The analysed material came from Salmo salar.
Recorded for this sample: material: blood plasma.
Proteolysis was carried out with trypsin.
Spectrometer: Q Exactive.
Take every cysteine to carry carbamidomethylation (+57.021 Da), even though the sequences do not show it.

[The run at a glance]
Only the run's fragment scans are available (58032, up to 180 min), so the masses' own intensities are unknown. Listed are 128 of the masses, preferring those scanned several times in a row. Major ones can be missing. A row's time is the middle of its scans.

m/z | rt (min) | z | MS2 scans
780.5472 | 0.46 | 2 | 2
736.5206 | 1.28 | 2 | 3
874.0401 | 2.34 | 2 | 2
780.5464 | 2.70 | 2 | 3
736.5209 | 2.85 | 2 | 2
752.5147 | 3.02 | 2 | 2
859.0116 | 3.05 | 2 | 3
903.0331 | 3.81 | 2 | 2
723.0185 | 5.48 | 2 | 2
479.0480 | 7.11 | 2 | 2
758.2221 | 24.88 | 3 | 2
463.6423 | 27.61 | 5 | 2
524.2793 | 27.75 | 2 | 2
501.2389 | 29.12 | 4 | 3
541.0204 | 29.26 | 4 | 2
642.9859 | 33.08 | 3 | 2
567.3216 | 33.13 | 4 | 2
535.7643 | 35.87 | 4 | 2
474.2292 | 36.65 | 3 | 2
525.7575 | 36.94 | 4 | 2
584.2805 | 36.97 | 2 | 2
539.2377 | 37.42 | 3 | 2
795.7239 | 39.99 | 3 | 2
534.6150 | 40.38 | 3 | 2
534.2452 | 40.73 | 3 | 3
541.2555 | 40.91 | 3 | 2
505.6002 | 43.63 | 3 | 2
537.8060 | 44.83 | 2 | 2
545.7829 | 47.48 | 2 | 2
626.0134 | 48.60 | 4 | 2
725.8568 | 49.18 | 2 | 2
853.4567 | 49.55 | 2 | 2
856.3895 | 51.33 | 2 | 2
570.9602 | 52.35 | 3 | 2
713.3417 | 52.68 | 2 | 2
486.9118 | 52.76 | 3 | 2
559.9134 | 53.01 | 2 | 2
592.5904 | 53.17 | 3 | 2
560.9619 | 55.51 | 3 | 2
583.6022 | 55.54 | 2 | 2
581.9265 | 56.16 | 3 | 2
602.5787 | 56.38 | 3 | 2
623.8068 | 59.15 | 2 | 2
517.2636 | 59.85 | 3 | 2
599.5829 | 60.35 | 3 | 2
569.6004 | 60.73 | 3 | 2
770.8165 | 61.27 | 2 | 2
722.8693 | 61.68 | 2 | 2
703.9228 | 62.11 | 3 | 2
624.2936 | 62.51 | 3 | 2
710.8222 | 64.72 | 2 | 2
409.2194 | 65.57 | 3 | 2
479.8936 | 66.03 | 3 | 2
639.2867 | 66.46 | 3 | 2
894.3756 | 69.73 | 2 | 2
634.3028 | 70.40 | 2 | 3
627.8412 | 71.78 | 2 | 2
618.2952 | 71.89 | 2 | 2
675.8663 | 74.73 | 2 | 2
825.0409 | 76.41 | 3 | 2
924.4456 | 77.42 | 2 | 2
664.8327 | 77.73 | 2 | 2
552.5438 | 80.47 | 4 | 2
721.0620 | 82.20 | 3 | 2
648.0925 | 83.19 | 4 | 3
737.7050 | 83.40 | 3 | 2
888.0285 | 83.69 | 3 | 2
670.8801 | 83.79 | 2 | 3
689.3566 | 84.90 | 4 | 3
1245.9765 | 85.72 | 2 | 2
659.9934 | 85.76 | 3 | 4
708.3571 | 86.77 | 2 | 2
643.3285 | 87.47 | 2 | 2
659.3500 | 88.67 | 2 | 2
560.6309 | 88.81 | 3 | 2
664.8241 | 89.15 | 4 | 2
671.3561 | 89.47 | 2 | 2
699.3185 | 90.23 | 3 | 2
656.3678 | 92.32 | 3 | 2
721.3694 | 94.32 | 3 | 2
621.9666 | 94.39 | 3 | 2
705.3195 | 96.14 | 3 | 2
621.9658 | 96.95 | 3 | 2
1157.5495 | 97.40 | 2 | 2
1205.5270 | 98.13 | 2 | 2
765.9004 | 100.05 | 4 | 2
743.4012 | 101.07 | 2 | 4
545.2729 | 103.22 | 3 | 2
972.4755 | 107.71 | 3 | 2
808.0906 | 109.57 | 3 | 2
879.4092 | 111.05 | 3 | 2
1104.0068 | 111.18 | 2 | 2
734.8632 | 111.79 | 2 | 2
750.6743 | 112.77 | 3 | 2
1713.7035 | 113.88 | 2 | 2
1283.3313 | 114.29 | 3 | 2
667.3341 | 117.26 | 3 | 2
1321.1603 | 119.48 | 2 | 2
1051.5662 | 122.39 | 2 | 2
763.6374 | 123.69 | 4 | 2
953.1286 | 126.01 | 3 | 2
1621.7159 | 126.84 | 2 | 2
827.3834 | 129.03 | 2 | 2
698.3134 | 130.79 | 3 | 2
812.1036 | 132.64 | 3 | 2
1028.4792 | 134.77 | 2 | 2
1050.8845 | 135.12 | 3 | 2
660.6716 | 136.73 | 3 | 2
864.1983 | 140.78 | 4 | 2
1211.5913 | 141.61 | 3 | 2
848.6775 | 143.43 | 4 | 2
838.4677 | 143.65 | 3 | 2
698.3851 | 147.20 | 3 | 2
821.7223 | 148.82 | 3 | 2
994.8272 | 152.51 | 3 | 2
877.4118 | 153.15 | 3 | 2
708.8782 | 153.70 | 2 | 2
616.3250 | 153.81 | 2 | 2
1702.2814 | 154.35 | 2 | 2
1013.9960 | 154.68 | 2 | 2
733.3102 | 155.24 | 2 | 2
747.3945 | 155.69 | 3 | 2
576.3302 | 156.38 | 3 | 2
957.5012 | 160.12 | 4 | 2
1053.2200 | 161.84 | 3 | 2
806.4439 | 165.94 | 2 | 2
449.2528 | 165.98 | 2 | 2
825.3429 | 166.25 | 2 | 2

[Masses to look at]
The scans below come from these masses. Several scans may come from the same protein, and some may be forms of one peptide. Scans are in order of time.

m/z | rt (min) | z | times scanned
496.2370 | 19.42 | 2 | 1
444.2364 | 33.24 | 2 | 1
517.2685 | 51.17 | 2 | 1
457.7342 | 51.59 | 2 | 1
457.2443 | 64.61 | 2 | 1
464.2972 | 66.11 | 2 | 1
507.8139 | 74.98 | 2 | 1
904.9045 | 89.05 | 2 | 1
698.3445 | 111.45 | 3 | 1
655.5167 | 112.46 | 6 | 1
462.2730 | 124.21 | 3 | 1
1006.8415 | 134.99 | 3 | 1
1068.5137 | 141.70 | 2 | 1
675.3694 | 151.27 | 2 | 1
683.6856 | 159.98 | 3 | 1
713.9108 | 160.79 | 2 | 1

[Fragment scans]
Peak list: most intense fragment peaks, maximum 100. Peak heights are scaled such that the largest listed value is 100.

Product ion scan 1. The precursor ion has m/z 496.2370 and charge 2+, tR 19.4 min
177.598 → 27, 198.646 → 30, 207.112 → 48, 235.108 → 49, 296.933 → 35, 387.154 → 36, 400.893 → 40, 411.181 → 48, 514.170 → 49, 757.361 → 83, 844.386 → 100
Peaks accounted for:
| m/z | ion |
|---|---|
| 207.11 | a2 |
| 235.11 | b2 |
| 411.18 | int. CHL |
| 514.17 | int. SECH |
| 757.36 | y6 |
| 844.39 | y7 |
Top hit: FSECHLAK
Reliability: 0.90
Source protein: Serotransferrin-1 (tf1, P80426) (or a close relative)

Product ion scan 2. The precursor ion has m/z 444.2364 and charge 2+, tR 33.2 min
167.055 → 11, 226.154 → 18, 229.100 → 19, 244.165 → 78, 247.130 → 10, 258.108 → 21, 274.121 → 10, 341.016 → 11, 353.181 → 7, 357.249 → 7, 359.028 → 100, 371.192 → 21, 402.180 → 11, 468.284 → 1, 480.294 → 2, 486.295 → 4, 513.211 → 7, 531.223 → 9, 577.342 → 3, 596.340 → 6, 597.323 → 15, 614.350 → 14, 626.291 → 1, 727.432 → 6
Peaks accounted for:
| m/z | ion |
|---|---|
| 226.15 | y2-H2O |
| 244.17 | y2 |
| 258.11 | int. QE |
| 274.12 | b2 |
| 353.18 | int. LQE-H2O |
| 357.25 | y3 |
| 371.19 | int. LQE |
| 402.18 | b3 |
| 468.28 | y4-H2O |
| 486.30 | y4 |
| 513.21 | b4-H2O |
| 531.22 | b4 |
| 596.34 | y5-H2O |
| 597.32 | y5-NH3 |
| 614.35 | y5 |
| 626.29 | b5-H2O |
| 727.43 | y6 |
Top hit: CLQEIPK
Reliability: 0.99
Source protein: Serotransferrin-1 (tf1, P80426) (or a close relative)

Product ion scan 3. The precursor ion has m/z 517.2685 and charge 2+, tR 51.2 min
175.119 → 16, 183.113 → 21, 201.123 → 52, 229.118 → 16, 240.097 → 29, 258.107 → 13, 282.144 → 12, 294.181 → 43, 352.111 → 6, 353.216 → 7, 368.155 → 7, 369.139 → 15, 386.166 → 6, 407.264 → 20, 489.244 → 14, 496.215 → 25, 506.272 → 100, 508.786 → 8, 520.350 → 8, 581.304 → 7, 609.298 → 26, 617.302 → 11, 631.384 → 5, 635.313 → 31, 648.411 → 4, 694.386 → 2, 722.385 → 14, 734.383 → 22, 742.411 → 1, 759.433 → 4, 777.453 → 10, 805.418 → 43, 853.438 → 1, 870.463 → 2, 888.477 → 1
Peaks accounted for:
| m/z | ion |
|---|---|
| 175.12 | y1 |
| 201.12 | a2 |
| 229.12 | b2 |
| 282.14 | b3-H2O |
| 489.24 | y4-NH3 |
| 506.27 | y4 |
| 617.30 | y5-H2O |
| 635.31 | y5 |
| 734.38 | y6 |
| 805.42 | y7 |
Top hit: EVAVEPSFR
Reliability: 0.99
Source protein: Heparin cofactor 2 (LOC106580206, A0A1S3NM66)

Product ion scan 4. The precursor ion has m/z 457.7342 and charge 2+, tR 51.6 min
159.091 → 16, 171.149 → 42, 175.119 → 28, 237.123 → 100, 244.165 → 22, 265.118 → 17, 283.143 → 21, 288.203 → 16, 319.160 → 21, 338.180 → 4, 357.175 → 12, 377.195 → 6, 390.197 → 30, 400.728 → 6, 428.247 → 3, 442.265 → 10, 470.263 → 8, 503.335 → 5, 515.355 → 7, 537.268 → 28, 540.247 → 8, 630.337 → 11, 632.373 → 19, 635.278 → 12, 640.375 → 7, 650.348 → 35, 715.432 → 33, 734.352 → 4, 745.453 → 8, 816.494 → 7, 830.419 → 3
Peaks accounted for:
| m/z | ion |
|---|---|
| 237.12 | a2 |
| 265.12 | b2 |
| 319.16 | y3 |
| 390.20 | y4 |
| 537.27 | y5 |
| 650.35 | y6 |
Top hit: TYLFAGDK
Reliability: 0.99
Source protein: 72 kDa type IV collagenase (LOC106562416, A0A1S3KVU5)

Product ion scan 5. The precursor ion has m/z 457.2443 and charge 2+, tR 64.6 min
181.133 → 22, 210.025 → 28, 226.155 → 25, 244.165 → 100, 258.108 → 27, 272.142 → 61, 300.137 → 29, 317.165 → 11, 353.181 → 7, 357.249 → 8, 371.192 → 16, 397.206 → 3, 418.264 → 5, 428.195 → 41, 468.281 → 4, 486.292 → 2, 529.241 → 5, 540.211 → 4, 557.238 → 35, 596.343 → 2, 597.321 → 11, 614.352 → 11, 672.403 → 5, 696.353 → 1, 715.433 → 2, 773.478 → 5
Compared with scan 2, the neutral mass is about 26.02 Da heavier. Shared peaks include that scan's y2, y3, y4 and y5. Moved by the same mass: scan 2's b2 to 300.14, b3 to 428.20, b4 to 557.24.
Peaks accounted for:
| m/z | ion |
|---|---|
| 226.16 | y2-H2O |
| 244.17 | y2 |
| 258.11 | int. QE |
| 272.14 | a2 |
| 300.14 | b2 |
| 353.18 | int. LQE-H2O |
| 357.25 | y3 |
| 371.19 | int. LQE |
| 428.20 | b3 |
| 468.28 | y4-H2O |
| 486.29 | y4 |
| 529.24 | a4 |
| 540.21 | b4-NH3 |
| 557.24 | b4 |
| 596.34 | y5-H2O |
| 597.32 | y5-NH3 |
| 614.35 | y5 |
Top hit: (+26.02)-CLQEIPK
Reliability: 0.90
Source protein: Serotransferrin-1 (tf1, P80426) (or a close relative)

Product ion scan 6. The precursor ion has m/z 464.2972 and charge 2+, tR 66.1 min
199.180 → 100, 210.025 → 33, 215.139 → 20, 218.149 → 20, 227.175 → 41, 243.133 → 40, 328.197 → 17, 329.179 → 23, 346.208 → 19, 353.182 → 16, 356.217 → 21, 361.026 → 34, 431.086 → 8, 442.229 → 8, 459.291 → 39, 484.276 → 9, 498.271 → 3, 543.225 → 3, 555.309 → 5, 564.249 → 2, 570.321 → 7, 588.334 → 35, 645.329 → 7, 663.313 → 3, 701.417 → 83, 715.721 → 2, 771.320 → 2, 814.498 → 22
Peaks accounted for:
| m/z | ion |
|---|---|
| 199.18 | a2 |
| 215.14 | int. LE-CO |
| 218.15 | y2 |
| 227.18 | b2 |
| 243.13 | int. LE |
| 328.20 | y3-H2O |
| 329.18 | y3-NH3 |
| 346.21 | y3 |
| 356.22 | int. LLE |
| 442.23 | int. ELQA |
| 459.29 | y4 |
| 484.28 | int. LELQ |
| 570.32 | y5-H2O |
| 588.33 | y5 |
| 701.42 | y6 |
| 814.50 | y7 |
Top hit: ILLELQAK
Reliability: 0.99
Source protein: Serotransferrin-1 (tf1, P80426) (or a close relative)

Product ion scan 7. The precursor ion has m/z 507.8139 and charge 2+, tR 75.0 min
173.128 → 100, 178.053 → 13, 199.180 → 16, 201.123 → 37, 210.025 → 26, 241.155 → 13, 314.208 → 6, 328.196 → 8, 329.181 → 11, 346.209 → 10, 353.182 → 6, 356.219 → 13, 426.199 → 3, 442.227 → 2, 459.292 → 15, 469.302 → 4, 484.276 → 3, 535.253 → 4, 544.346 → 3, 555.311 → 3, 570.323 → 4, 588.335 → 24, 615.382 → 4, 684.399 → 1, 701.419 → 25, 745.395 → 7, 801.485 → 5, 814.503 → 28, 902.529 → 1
Compared with scan 6, the neutral mass is about 87.03 Da heavier. The peaks in common include scan 6's y3, y4, y5, y6 and y7. Shifted by that mass: scan 6's b2 to 314.21 (b3 here).
Peaks accounted for:
| m/z | ion |
|---|---|
| 173.13 | a2 |
| 201.12 | b2 |
| 314.21 | b3 |
| 328.20 | y3-H2O |
| 329.18 | y3-NH3 |
| 346.21 | y3 |
| 356.22 | int. LLE |
| 442.23 | int. ELQA |
| 459.29 | y4 |
| 469.30 | int. ILLE |
| 484.28 | int. LELQ |
| 570.32 | y5-H2O |
| 588.34 | y5 |
| 684.40 | y6-NH3 |
| 701.42 | y6 |
| 814.50 | y7 |
Top hit: SILLELQAK
Reliability: 0.99
Source protein: Serotransferrin-1 (tf1, P80426) (or a close relative)

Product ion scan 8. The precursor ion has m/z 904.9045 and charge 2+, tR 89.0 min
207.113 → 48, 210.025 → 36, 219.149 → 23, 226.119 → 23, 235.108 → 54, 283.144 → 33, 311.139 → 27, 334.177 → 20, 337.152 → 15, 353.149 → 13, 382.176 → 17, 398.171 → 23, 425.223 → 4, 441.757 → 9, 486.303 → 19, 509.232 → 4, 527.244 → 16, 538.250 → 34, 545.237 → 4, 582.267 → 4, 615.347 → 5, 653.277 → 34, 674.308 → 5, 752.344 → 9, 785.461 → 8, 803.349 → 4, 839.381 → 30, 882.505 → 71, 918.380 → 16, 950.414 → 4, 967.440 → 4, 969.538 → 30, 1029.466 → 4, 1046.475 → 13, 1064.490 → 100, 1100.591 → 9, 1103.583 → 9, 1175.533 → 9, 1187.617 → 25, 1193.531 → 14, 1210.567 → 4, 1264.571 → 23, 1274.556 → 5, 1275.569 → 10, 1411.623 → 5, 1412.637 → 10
Peaks accounted for:
| m/z | ion |
|---|---|
| 207.11 | a2 |
| 226.12 | int. PQ |
| 235.11 | b2 |
| 283.14 | int. YF-CO |
| 311.14 | int. YF |
| 382.18 | int. YFA |
| 398.17 | b3 |
| 527.24 | int. PQSVD |
| 538.25 | y4 |
| 545.24 | b4 |
| 653.28 | y5 |
| 752.34 | y6 |
| 839.38 | y7 |
| 950.41 | y8-NH3 |
| 967.44 | y8 |
| 1046.48 | y9-H2O |
| 1064.49 | y9 |
| 1193.53 | y10 |
| 1264.57 | y11 |
| 1411.62 | y12 |
Top hit: AYYFAEPQSVDFEDK
Reliability: 0.99
Source protein: Heparin cofactor 2 (LOC106580206, A0A1S3NM66)

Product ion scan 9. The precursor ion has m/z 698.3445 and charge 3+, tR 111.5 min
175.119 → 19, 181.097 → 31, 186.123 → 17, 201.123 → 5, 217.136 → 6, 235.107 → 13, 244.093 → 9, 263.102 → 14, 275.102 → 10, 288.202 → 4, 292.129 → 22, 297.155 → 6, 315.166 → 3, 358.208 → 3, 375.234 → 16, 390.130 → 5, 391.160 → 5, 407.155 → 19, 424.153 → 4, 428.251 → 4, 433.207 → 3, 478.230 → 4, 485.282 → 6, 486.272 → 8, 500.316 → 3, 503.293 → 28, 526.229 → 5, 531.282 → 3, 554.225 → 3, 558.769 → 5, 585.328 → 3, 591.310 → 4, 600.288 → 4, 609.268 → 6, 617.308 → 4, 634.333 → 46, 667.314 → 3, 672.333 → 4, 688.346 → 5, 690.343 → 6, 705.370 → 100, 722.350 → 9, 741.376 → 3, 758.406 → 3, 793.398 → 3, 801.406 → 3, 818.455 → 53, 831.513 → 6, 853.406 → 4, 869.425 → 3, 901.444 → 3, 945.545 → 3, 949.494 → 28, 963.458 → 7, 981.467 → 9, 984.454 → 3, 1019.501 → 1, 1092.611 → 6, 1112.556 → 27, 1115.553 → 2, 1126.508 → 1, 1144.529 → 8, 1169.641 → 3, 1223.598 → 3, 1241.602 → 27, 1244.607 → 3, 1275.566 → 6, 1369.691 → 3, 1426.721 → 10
Peaks accounted for:
| m/z | ion |
|---|---|
| 175.12 | y1 |
| 186.12 | int. GK |
| 201.12 | int. SL |
| 235.11 | int. DF-CO |
| 244.09 | int. QD |
| 263.10 | int. DF |
| 275.10 | b2-NH3 |
| 288.20 | y2 |
| 292.13 | b2 |
| 297.16 | int. GKE-H2O |
| 315.17 | int. GKE |
| 358.21 | y3-NH3 |
| 375.23 | y3 |
| 390.13 | b3-NH3 |
| 391.16 | int. QDF |
| 407.16 | b3 |
| 424.15 | int. EYM |
| 428.25 | int. LGKE |
| 433.21 | int. DFLG |
| 478.23 | int. GKEY |
| 485.28 | y4-H2O |
| 503.29 | y4 |
| 526.23 | a4 |
| 554.23 | b4 |
| 617.31 | y5-NH3 |
| 634.33 | y5 |
| 667.31 | b5 |
| 688.35 | y6-NH3 |
| 705.37 | y6 |
| 818.46 | y7 |
| 901.44 | y15^2+ |
| 949.49 | y8 |
| 963.46 | b8-H2O |
| 981.47 | b8 |
| 1112.56 | y9 |
| 1144.53 | b9 |
| 1223.60 | y10-H2O |
| 1241.60 | y10 |
| 1275.57 | b10 |
| 1369.69 | y11 |
| 1426.72 | y12 |
Top hit: YQDFLGKEYMIAMQSLR
Reliability: 0.99
Source protein: Serotransferrin-1 (tf1, P80426) (or a close relative)

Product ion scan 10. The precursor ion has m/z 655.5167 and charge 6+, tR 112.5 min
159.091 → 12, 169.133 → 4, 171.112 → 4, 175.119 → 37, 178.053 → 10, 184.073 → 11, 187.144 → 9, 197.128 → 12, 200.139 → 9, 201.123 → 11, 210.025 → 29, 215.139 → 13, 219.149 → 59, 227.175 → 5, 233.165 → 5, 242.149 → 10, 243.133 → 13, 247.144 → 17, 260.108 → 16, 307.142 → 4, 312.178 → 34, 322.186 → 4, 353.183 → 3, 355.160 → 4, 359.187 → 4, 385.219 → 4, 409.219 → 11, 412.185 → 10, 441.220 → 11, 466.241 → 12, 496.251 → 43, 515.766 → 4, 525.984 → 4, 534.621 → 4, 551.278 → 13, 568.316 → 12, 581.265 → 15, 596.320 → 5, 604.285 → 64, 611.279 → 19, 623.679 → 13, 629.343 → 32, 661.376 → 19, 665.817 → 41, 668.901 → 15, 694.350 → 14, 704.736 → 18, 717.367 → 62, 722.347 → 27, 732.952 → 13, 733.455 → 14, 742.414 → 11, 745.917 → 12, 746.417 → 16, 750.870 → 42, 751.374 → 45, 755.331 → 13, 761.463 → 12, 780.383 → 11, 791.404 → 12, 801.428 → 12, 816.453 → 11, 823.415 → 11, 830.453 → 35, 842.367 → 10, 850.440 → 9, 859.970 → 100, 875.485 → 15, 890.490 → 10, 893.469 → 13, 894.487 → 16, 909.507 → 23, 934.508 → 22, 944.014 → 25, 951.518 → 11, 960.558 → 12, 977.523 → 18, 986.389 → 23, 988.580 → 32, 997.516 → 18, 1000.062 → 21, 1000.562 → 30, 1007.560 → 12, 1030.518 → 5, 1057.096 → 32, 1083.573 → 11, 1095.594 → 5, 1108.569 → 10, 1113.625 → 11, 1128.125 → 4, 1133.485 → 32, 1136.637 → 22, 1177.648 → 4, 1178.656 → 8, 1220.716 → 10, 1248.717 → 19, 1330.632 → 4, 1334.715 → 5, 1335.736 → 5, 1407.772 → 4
Peaks accounted for: no assignments
Top hit: no confident match

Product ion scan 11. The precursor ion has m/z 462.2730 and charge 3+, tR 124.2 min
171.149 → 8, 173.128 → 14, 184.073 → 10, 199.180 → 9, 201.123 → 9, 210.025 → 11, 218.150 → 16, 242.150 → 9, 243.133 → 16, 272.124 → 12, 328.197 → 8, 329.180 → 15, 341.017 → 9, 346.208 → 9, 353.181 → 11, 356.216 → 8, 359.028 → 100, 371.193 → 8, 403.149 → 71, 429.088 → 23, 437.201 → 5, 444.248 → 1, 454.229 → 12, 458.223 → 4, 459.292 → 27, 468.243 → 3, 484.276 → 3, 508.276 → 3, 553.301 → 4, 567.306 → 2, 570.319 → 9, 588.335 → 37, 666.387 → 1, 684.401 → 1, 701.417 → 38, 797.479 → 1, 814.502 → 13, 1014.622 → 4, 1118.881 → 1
Against scan 7, this peptide measures about 370.18 Da heavier. Shared peaks include that scan's y3, y4, y5, y6 and y7.
Peaks accounted for:
| m/z | ion |
|---|---|
| 201.12 | y2-NH3 |
| 218.15 | y2 |
| 242.15 | int. LQ |
| 243.13 | int. LE |
| 272.12 | b3 |
| 328.20 | y3-H2O |
| 329.18 | y3-NH3 |
| 346.21 | y3 |
| 353.18 | b4-H2O |
| 356.22 | int. LLE |
| 371.19 | b4 |
| 458.22 | b5 |
| 459.29 | y4 |
| 484.28 | int. LELQ |
| 553.30 | b6-H2O |
| 570.32 | y5-H2O |
| 588.34 | y5 |
| 666.39 | b7-H2O |
| 701.42 | y6 |
| 797.48 | b8 |
| 814.50 | y7 |
| 1014.62 | y9 |
Top hit: GDVVSILLELQAK
Reliability: 0.99
Source protein: Serotransferrin-1 (tf1, P80426) (or a close relative)

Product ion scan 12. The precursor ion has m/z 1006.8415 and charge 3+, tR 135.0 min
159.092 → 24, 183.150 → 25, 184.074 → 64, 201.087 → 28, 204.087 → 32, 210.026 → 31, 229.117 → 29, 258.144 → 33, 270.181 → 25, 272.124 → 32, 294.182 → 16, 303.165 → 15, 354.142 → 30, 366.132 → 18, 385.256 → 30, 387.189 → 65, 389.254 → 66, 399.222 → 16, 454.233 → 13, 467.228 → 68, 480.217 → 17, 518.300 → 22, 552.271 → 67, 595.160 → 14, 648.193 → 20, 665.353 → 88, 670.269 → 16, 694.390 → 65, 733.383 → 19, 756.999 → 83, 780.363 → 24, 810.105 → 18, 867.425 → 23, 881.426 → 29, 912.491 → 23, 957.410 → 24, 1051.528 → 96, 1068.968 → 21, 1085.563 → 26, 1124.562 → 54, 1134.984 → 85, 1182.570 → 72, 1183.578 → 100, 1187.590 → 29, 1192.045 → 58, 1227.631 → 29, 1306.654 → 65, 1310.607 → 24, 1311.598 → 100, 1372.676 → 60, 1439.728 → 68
Peaks accounted for:
| m/z | ion |
|---|---|
| 258.14 | y2-H2O |
| 366.13 | int. SYD |
| 387.19 | y3-H2O |
| 389.25 | b3 |
| 518.30 | b4 |
| 552.27 | y4 |
| 665.35 | y5 |
| 733.38 | b6 |
| 780.36 | y6 |
| 881.43 | y7 |
| 1051.53 | y9 |
| 1124.56 | b9 |
| 1182.57 | y10 |
| 1183.58 | y10 13C |
| 1311.60 | y11 |
| 1439.73 | y12 |
Top hit: FKLEQSYDLIDNLKEMGLTDLFEEK
Reliability: 0.99
Source protein: Heparin cofactor 2 (LOC106580206, A0A1S3NM66)

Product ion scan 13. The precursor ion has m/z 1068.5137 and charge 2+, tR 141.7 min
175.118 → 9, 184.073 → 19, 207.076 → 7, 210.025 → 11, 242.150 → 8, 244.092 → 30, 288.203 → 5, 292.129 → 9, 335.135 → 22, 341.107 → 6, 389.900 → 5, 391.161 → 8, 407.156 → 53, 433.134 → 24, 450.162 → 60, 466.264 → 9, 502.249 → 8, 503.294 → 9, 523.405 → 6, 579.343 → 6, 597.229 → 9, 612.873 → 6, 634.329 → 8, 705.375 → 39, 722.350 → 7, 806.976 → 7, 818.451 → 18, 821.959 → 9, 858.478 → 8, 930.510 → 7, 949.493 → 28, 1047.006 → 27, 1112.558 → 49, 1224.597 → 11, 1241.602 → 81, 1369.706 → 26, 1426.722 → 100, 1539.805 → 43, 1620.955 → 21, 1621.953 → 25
Compared with scan 9, this peptide measures about 43.00 Da heavier. Shared peaks include that scan's y5, y6, y7, y8, y9, y10, y11 and y12. Moved by the same mass: that scan's b2 to 335.14, b3 to 450.16, b4 to 597.23.
Peaks accounted for:
| m/z | ion |
|---|---|
| 175.12 | y1 |
| 207.08 | b1 |
| 244.09 | int. QD |
| 288.20 | y2 |
| 335.14 | b2 |
| 391.16 | int. QDF |
| 433.13 | b3-NH3 |
| 450.16 | b3 |
| 503.29 | y4 |
| 597.23 | b4 |
| 634.33 | y5 |
| 705.38 | y6 |
| 818.45 | y7 |
| 949.49 | y8 |
| 1112.56 | y9 |
| 1241.60 | y10 |
| 1369.71 | y11 |
| 1426.72 | y12 |
| 1539.81 | y13 |
Top hit: (+43.01)-YQDFLGKEYMIAMQSLR
Reliability: 0.90
Source protein: Serotransferrin-1 (tf1, P80426) (or a close relative)

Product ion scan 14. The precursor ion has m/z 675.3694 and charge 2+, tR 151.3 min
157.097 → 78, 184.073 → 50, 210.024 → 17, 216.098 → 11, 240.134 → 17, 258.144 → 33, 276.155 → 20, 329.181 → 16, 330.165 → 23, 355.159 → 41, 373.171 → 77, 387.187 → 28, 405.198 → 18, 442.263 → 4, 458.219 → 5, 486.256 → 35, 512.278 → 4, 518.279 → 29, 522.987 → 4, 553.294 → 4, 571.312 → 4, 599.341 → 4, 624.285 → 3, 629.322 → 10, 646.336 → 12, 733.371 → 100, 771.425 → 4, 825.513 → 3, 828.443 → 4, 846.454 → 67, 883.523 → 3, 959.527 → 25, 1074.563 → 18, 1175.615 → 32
Peaks accounted for: no assignments
Top hit: no peptide assigned

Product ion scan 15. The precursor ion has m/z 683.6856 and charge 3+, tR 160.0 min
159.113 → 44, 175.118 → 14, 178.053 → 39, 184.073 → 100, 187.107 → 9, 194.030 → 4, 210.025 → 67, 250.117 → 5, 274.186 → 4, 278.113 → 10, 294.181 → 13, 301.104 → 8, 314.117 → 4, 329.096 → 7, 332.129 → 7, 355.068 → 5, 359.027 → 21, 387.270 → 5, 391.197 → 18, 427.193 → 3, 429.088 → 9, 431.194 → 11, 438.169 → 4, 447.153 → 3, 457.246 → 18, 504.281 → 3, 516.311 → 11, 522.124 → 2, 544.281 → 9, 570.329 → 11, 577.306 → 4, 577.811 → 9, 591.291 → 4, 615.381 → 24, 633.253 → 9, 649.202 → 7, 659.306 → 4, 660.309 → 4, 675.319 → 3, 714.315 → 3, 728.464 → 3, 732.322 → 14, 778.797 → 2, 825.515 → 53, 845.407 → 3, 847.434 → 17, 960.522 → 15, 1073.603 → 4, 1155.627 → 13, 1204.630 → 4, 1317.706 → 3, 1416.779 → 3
Peaks accounted for:
| m/z | ion |
|---|---|
| 159.11 | a2 |
| 187.11 | b2 |
| 294.18 | y2 |
| 314.12 | int. PSM(+15.99)-H2O |
| 332.13 | int. PSM(+15.99) |
| 391.20 | int. LNY |
| 431.19 | int. PSM(+15.99)V |
| 447.15 | int. DPSM(+15.99) |
| 457.25 | y3 |
| 504.28 | int. LLNY |
| 544.28 | int. PSM(+15.99)VL |
| 570.33 | y4 |
| 633.25 | b6 |
| 675.32 | int. PSM(+15.99)VLM |
| 714.32 | b7-H2O |
| 732.32 | b7 |
| 845.41 | b8 |
| 847.43 | y6 |
| 960.52 | y7 |
| 1073.60 | y8 |
| 1204.63 | y9 |
| 1416.78 | y11 |
Top hit: SVDPSM(+15.99)VLMLLNYLYFK
Reliability: 0.99
Source protein: Heparin cofactor 2 (LOC106580206, A0A1S3NM66)

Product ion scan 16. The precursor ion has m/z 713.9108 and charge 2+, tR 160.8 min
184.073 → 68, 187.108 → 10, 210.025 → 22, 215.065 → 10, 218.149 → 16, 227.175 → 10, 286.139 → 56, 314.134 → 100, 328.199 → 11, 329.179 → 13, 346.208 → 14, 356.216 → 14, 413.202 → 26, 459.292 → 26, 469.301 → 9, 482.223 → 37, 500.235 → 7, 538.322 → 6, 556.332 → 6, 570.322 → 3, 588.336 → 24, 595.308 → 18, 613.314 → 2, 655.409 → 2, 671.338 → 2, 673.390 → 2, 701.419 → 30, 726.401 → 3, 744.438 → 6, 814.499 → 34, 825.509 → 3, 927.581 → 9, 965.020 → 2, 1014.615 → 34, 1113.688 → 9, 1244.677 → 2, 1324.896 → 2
Against scan 11, this peptide measures about 42.01 Da heavier. Recurring here: scan 11's y2, y3, y4, y5, y6, y7 and y9. Moved by the same mass: that scan's b3 to 314.13, b4 to 413.20, b5 to 500.24.
Peaks accounted for:
| m/z | ion |
|---|---|
| 187.11 | int. VS |
| 215.07 | b2 |
| 218.15 | y2 |
| 227.18 | int. IL |
| 286.14 | a3 |
| 314.13 | b3 |
| 328.20 | y3-H2O |
| 329.18 | y3-NH3 |
| 346.21 | y3 |
| 356.22 | int. LLE |
| 413.20 | b4 |
| 459.29 | y4 |
| 469.30 | int. ILLE |
| 482.22 | b5-H2O |
| 500.24 | b5 |
| 570.32 | y5-H2O |
| 588.34 | y5 |
| 595.31 | b6-H2O |
| 613.31 | b6 |
| 701.42 | y6 |
| 726.40 | b7 |
| 814.50 | y7 |
| 927.58 | y8 |
| 1014.62 | y9 |
| 1113.69 | y10 |
Top hit: (+42.01)-GDVVSILLELQAK
Reliability: 0.90
Source protein: Serotransferrin-1 (tf1, P80426) (or a close relative)

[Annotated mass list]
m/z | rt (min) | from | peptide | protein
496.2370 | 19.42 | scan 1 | FSECHLAK | tf1 (or a close relative)
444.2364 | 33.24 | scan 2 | CLQEIPK | tf1 (or a close relative)
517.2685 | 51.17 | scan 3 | EVAVEPSFR | Heparin cofactor 2 (A0A1S3NM66)
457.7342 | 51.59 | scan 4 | TYLFAGDK | 72 kDa type IV collagenase (A0A1S3KVU5)
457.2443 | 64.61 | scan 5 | (+26.02)-CLQEIPK | tf1 (or a close relative)
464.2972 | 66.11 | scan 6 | ILLELQAK | tf1 (or a close relative)
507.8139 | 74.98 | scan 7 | SILLELQAK | tf1 (or a close relative)
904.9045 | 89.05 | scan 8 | AYYFAEPQSVDFEDK | Heparin cofactor 2 (A0A1S3NM66)
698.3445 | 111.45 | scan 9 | YQDFLGKEYMIAMQSLR | tf1 (or a close relative)
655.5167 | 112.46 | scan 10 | no label | -
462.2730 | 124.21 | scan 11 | GDVVSILLELQAK | tf1 (or a close relative)
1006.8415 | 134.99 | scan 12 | FKLEQSYDLIDNLKEMGLTDLFEEK | Heparin cofactor 2 (A0A1S3NM66)
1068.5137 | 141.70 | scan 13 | (+43.01)-YQDFLGKEYMIAMQSLR | tf1 (or a close relative)
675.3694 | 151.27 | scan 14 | no label | -
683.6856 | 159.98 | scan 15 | SVDPSM(+15.99)VLMLLNYLYFK | Heparin cofactor 2 (A0A1S3NM66)
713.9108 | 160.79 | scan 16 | (+42.01)-GDVVSILLELQAK | tf1 (or a close relative)

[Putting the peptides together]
- Scans 1, 2, 5, 6, 7, 9, 11, 13 and 16: 6 peptides of Serotransferrin-1 (tf1, P80426). These scans cover residues 580-587, 601-613, 642-648 and 652-668 of its 690 residues. Each could also come from a close relative.
- Scans 3, 8, 12 and 15: 4 peptides of Heparin cofactor 2 (LOC106580206, A0A1S3NM66). These scans cover residues 243-251, 256-270, 294-310 and 411-435 of its 513 residues.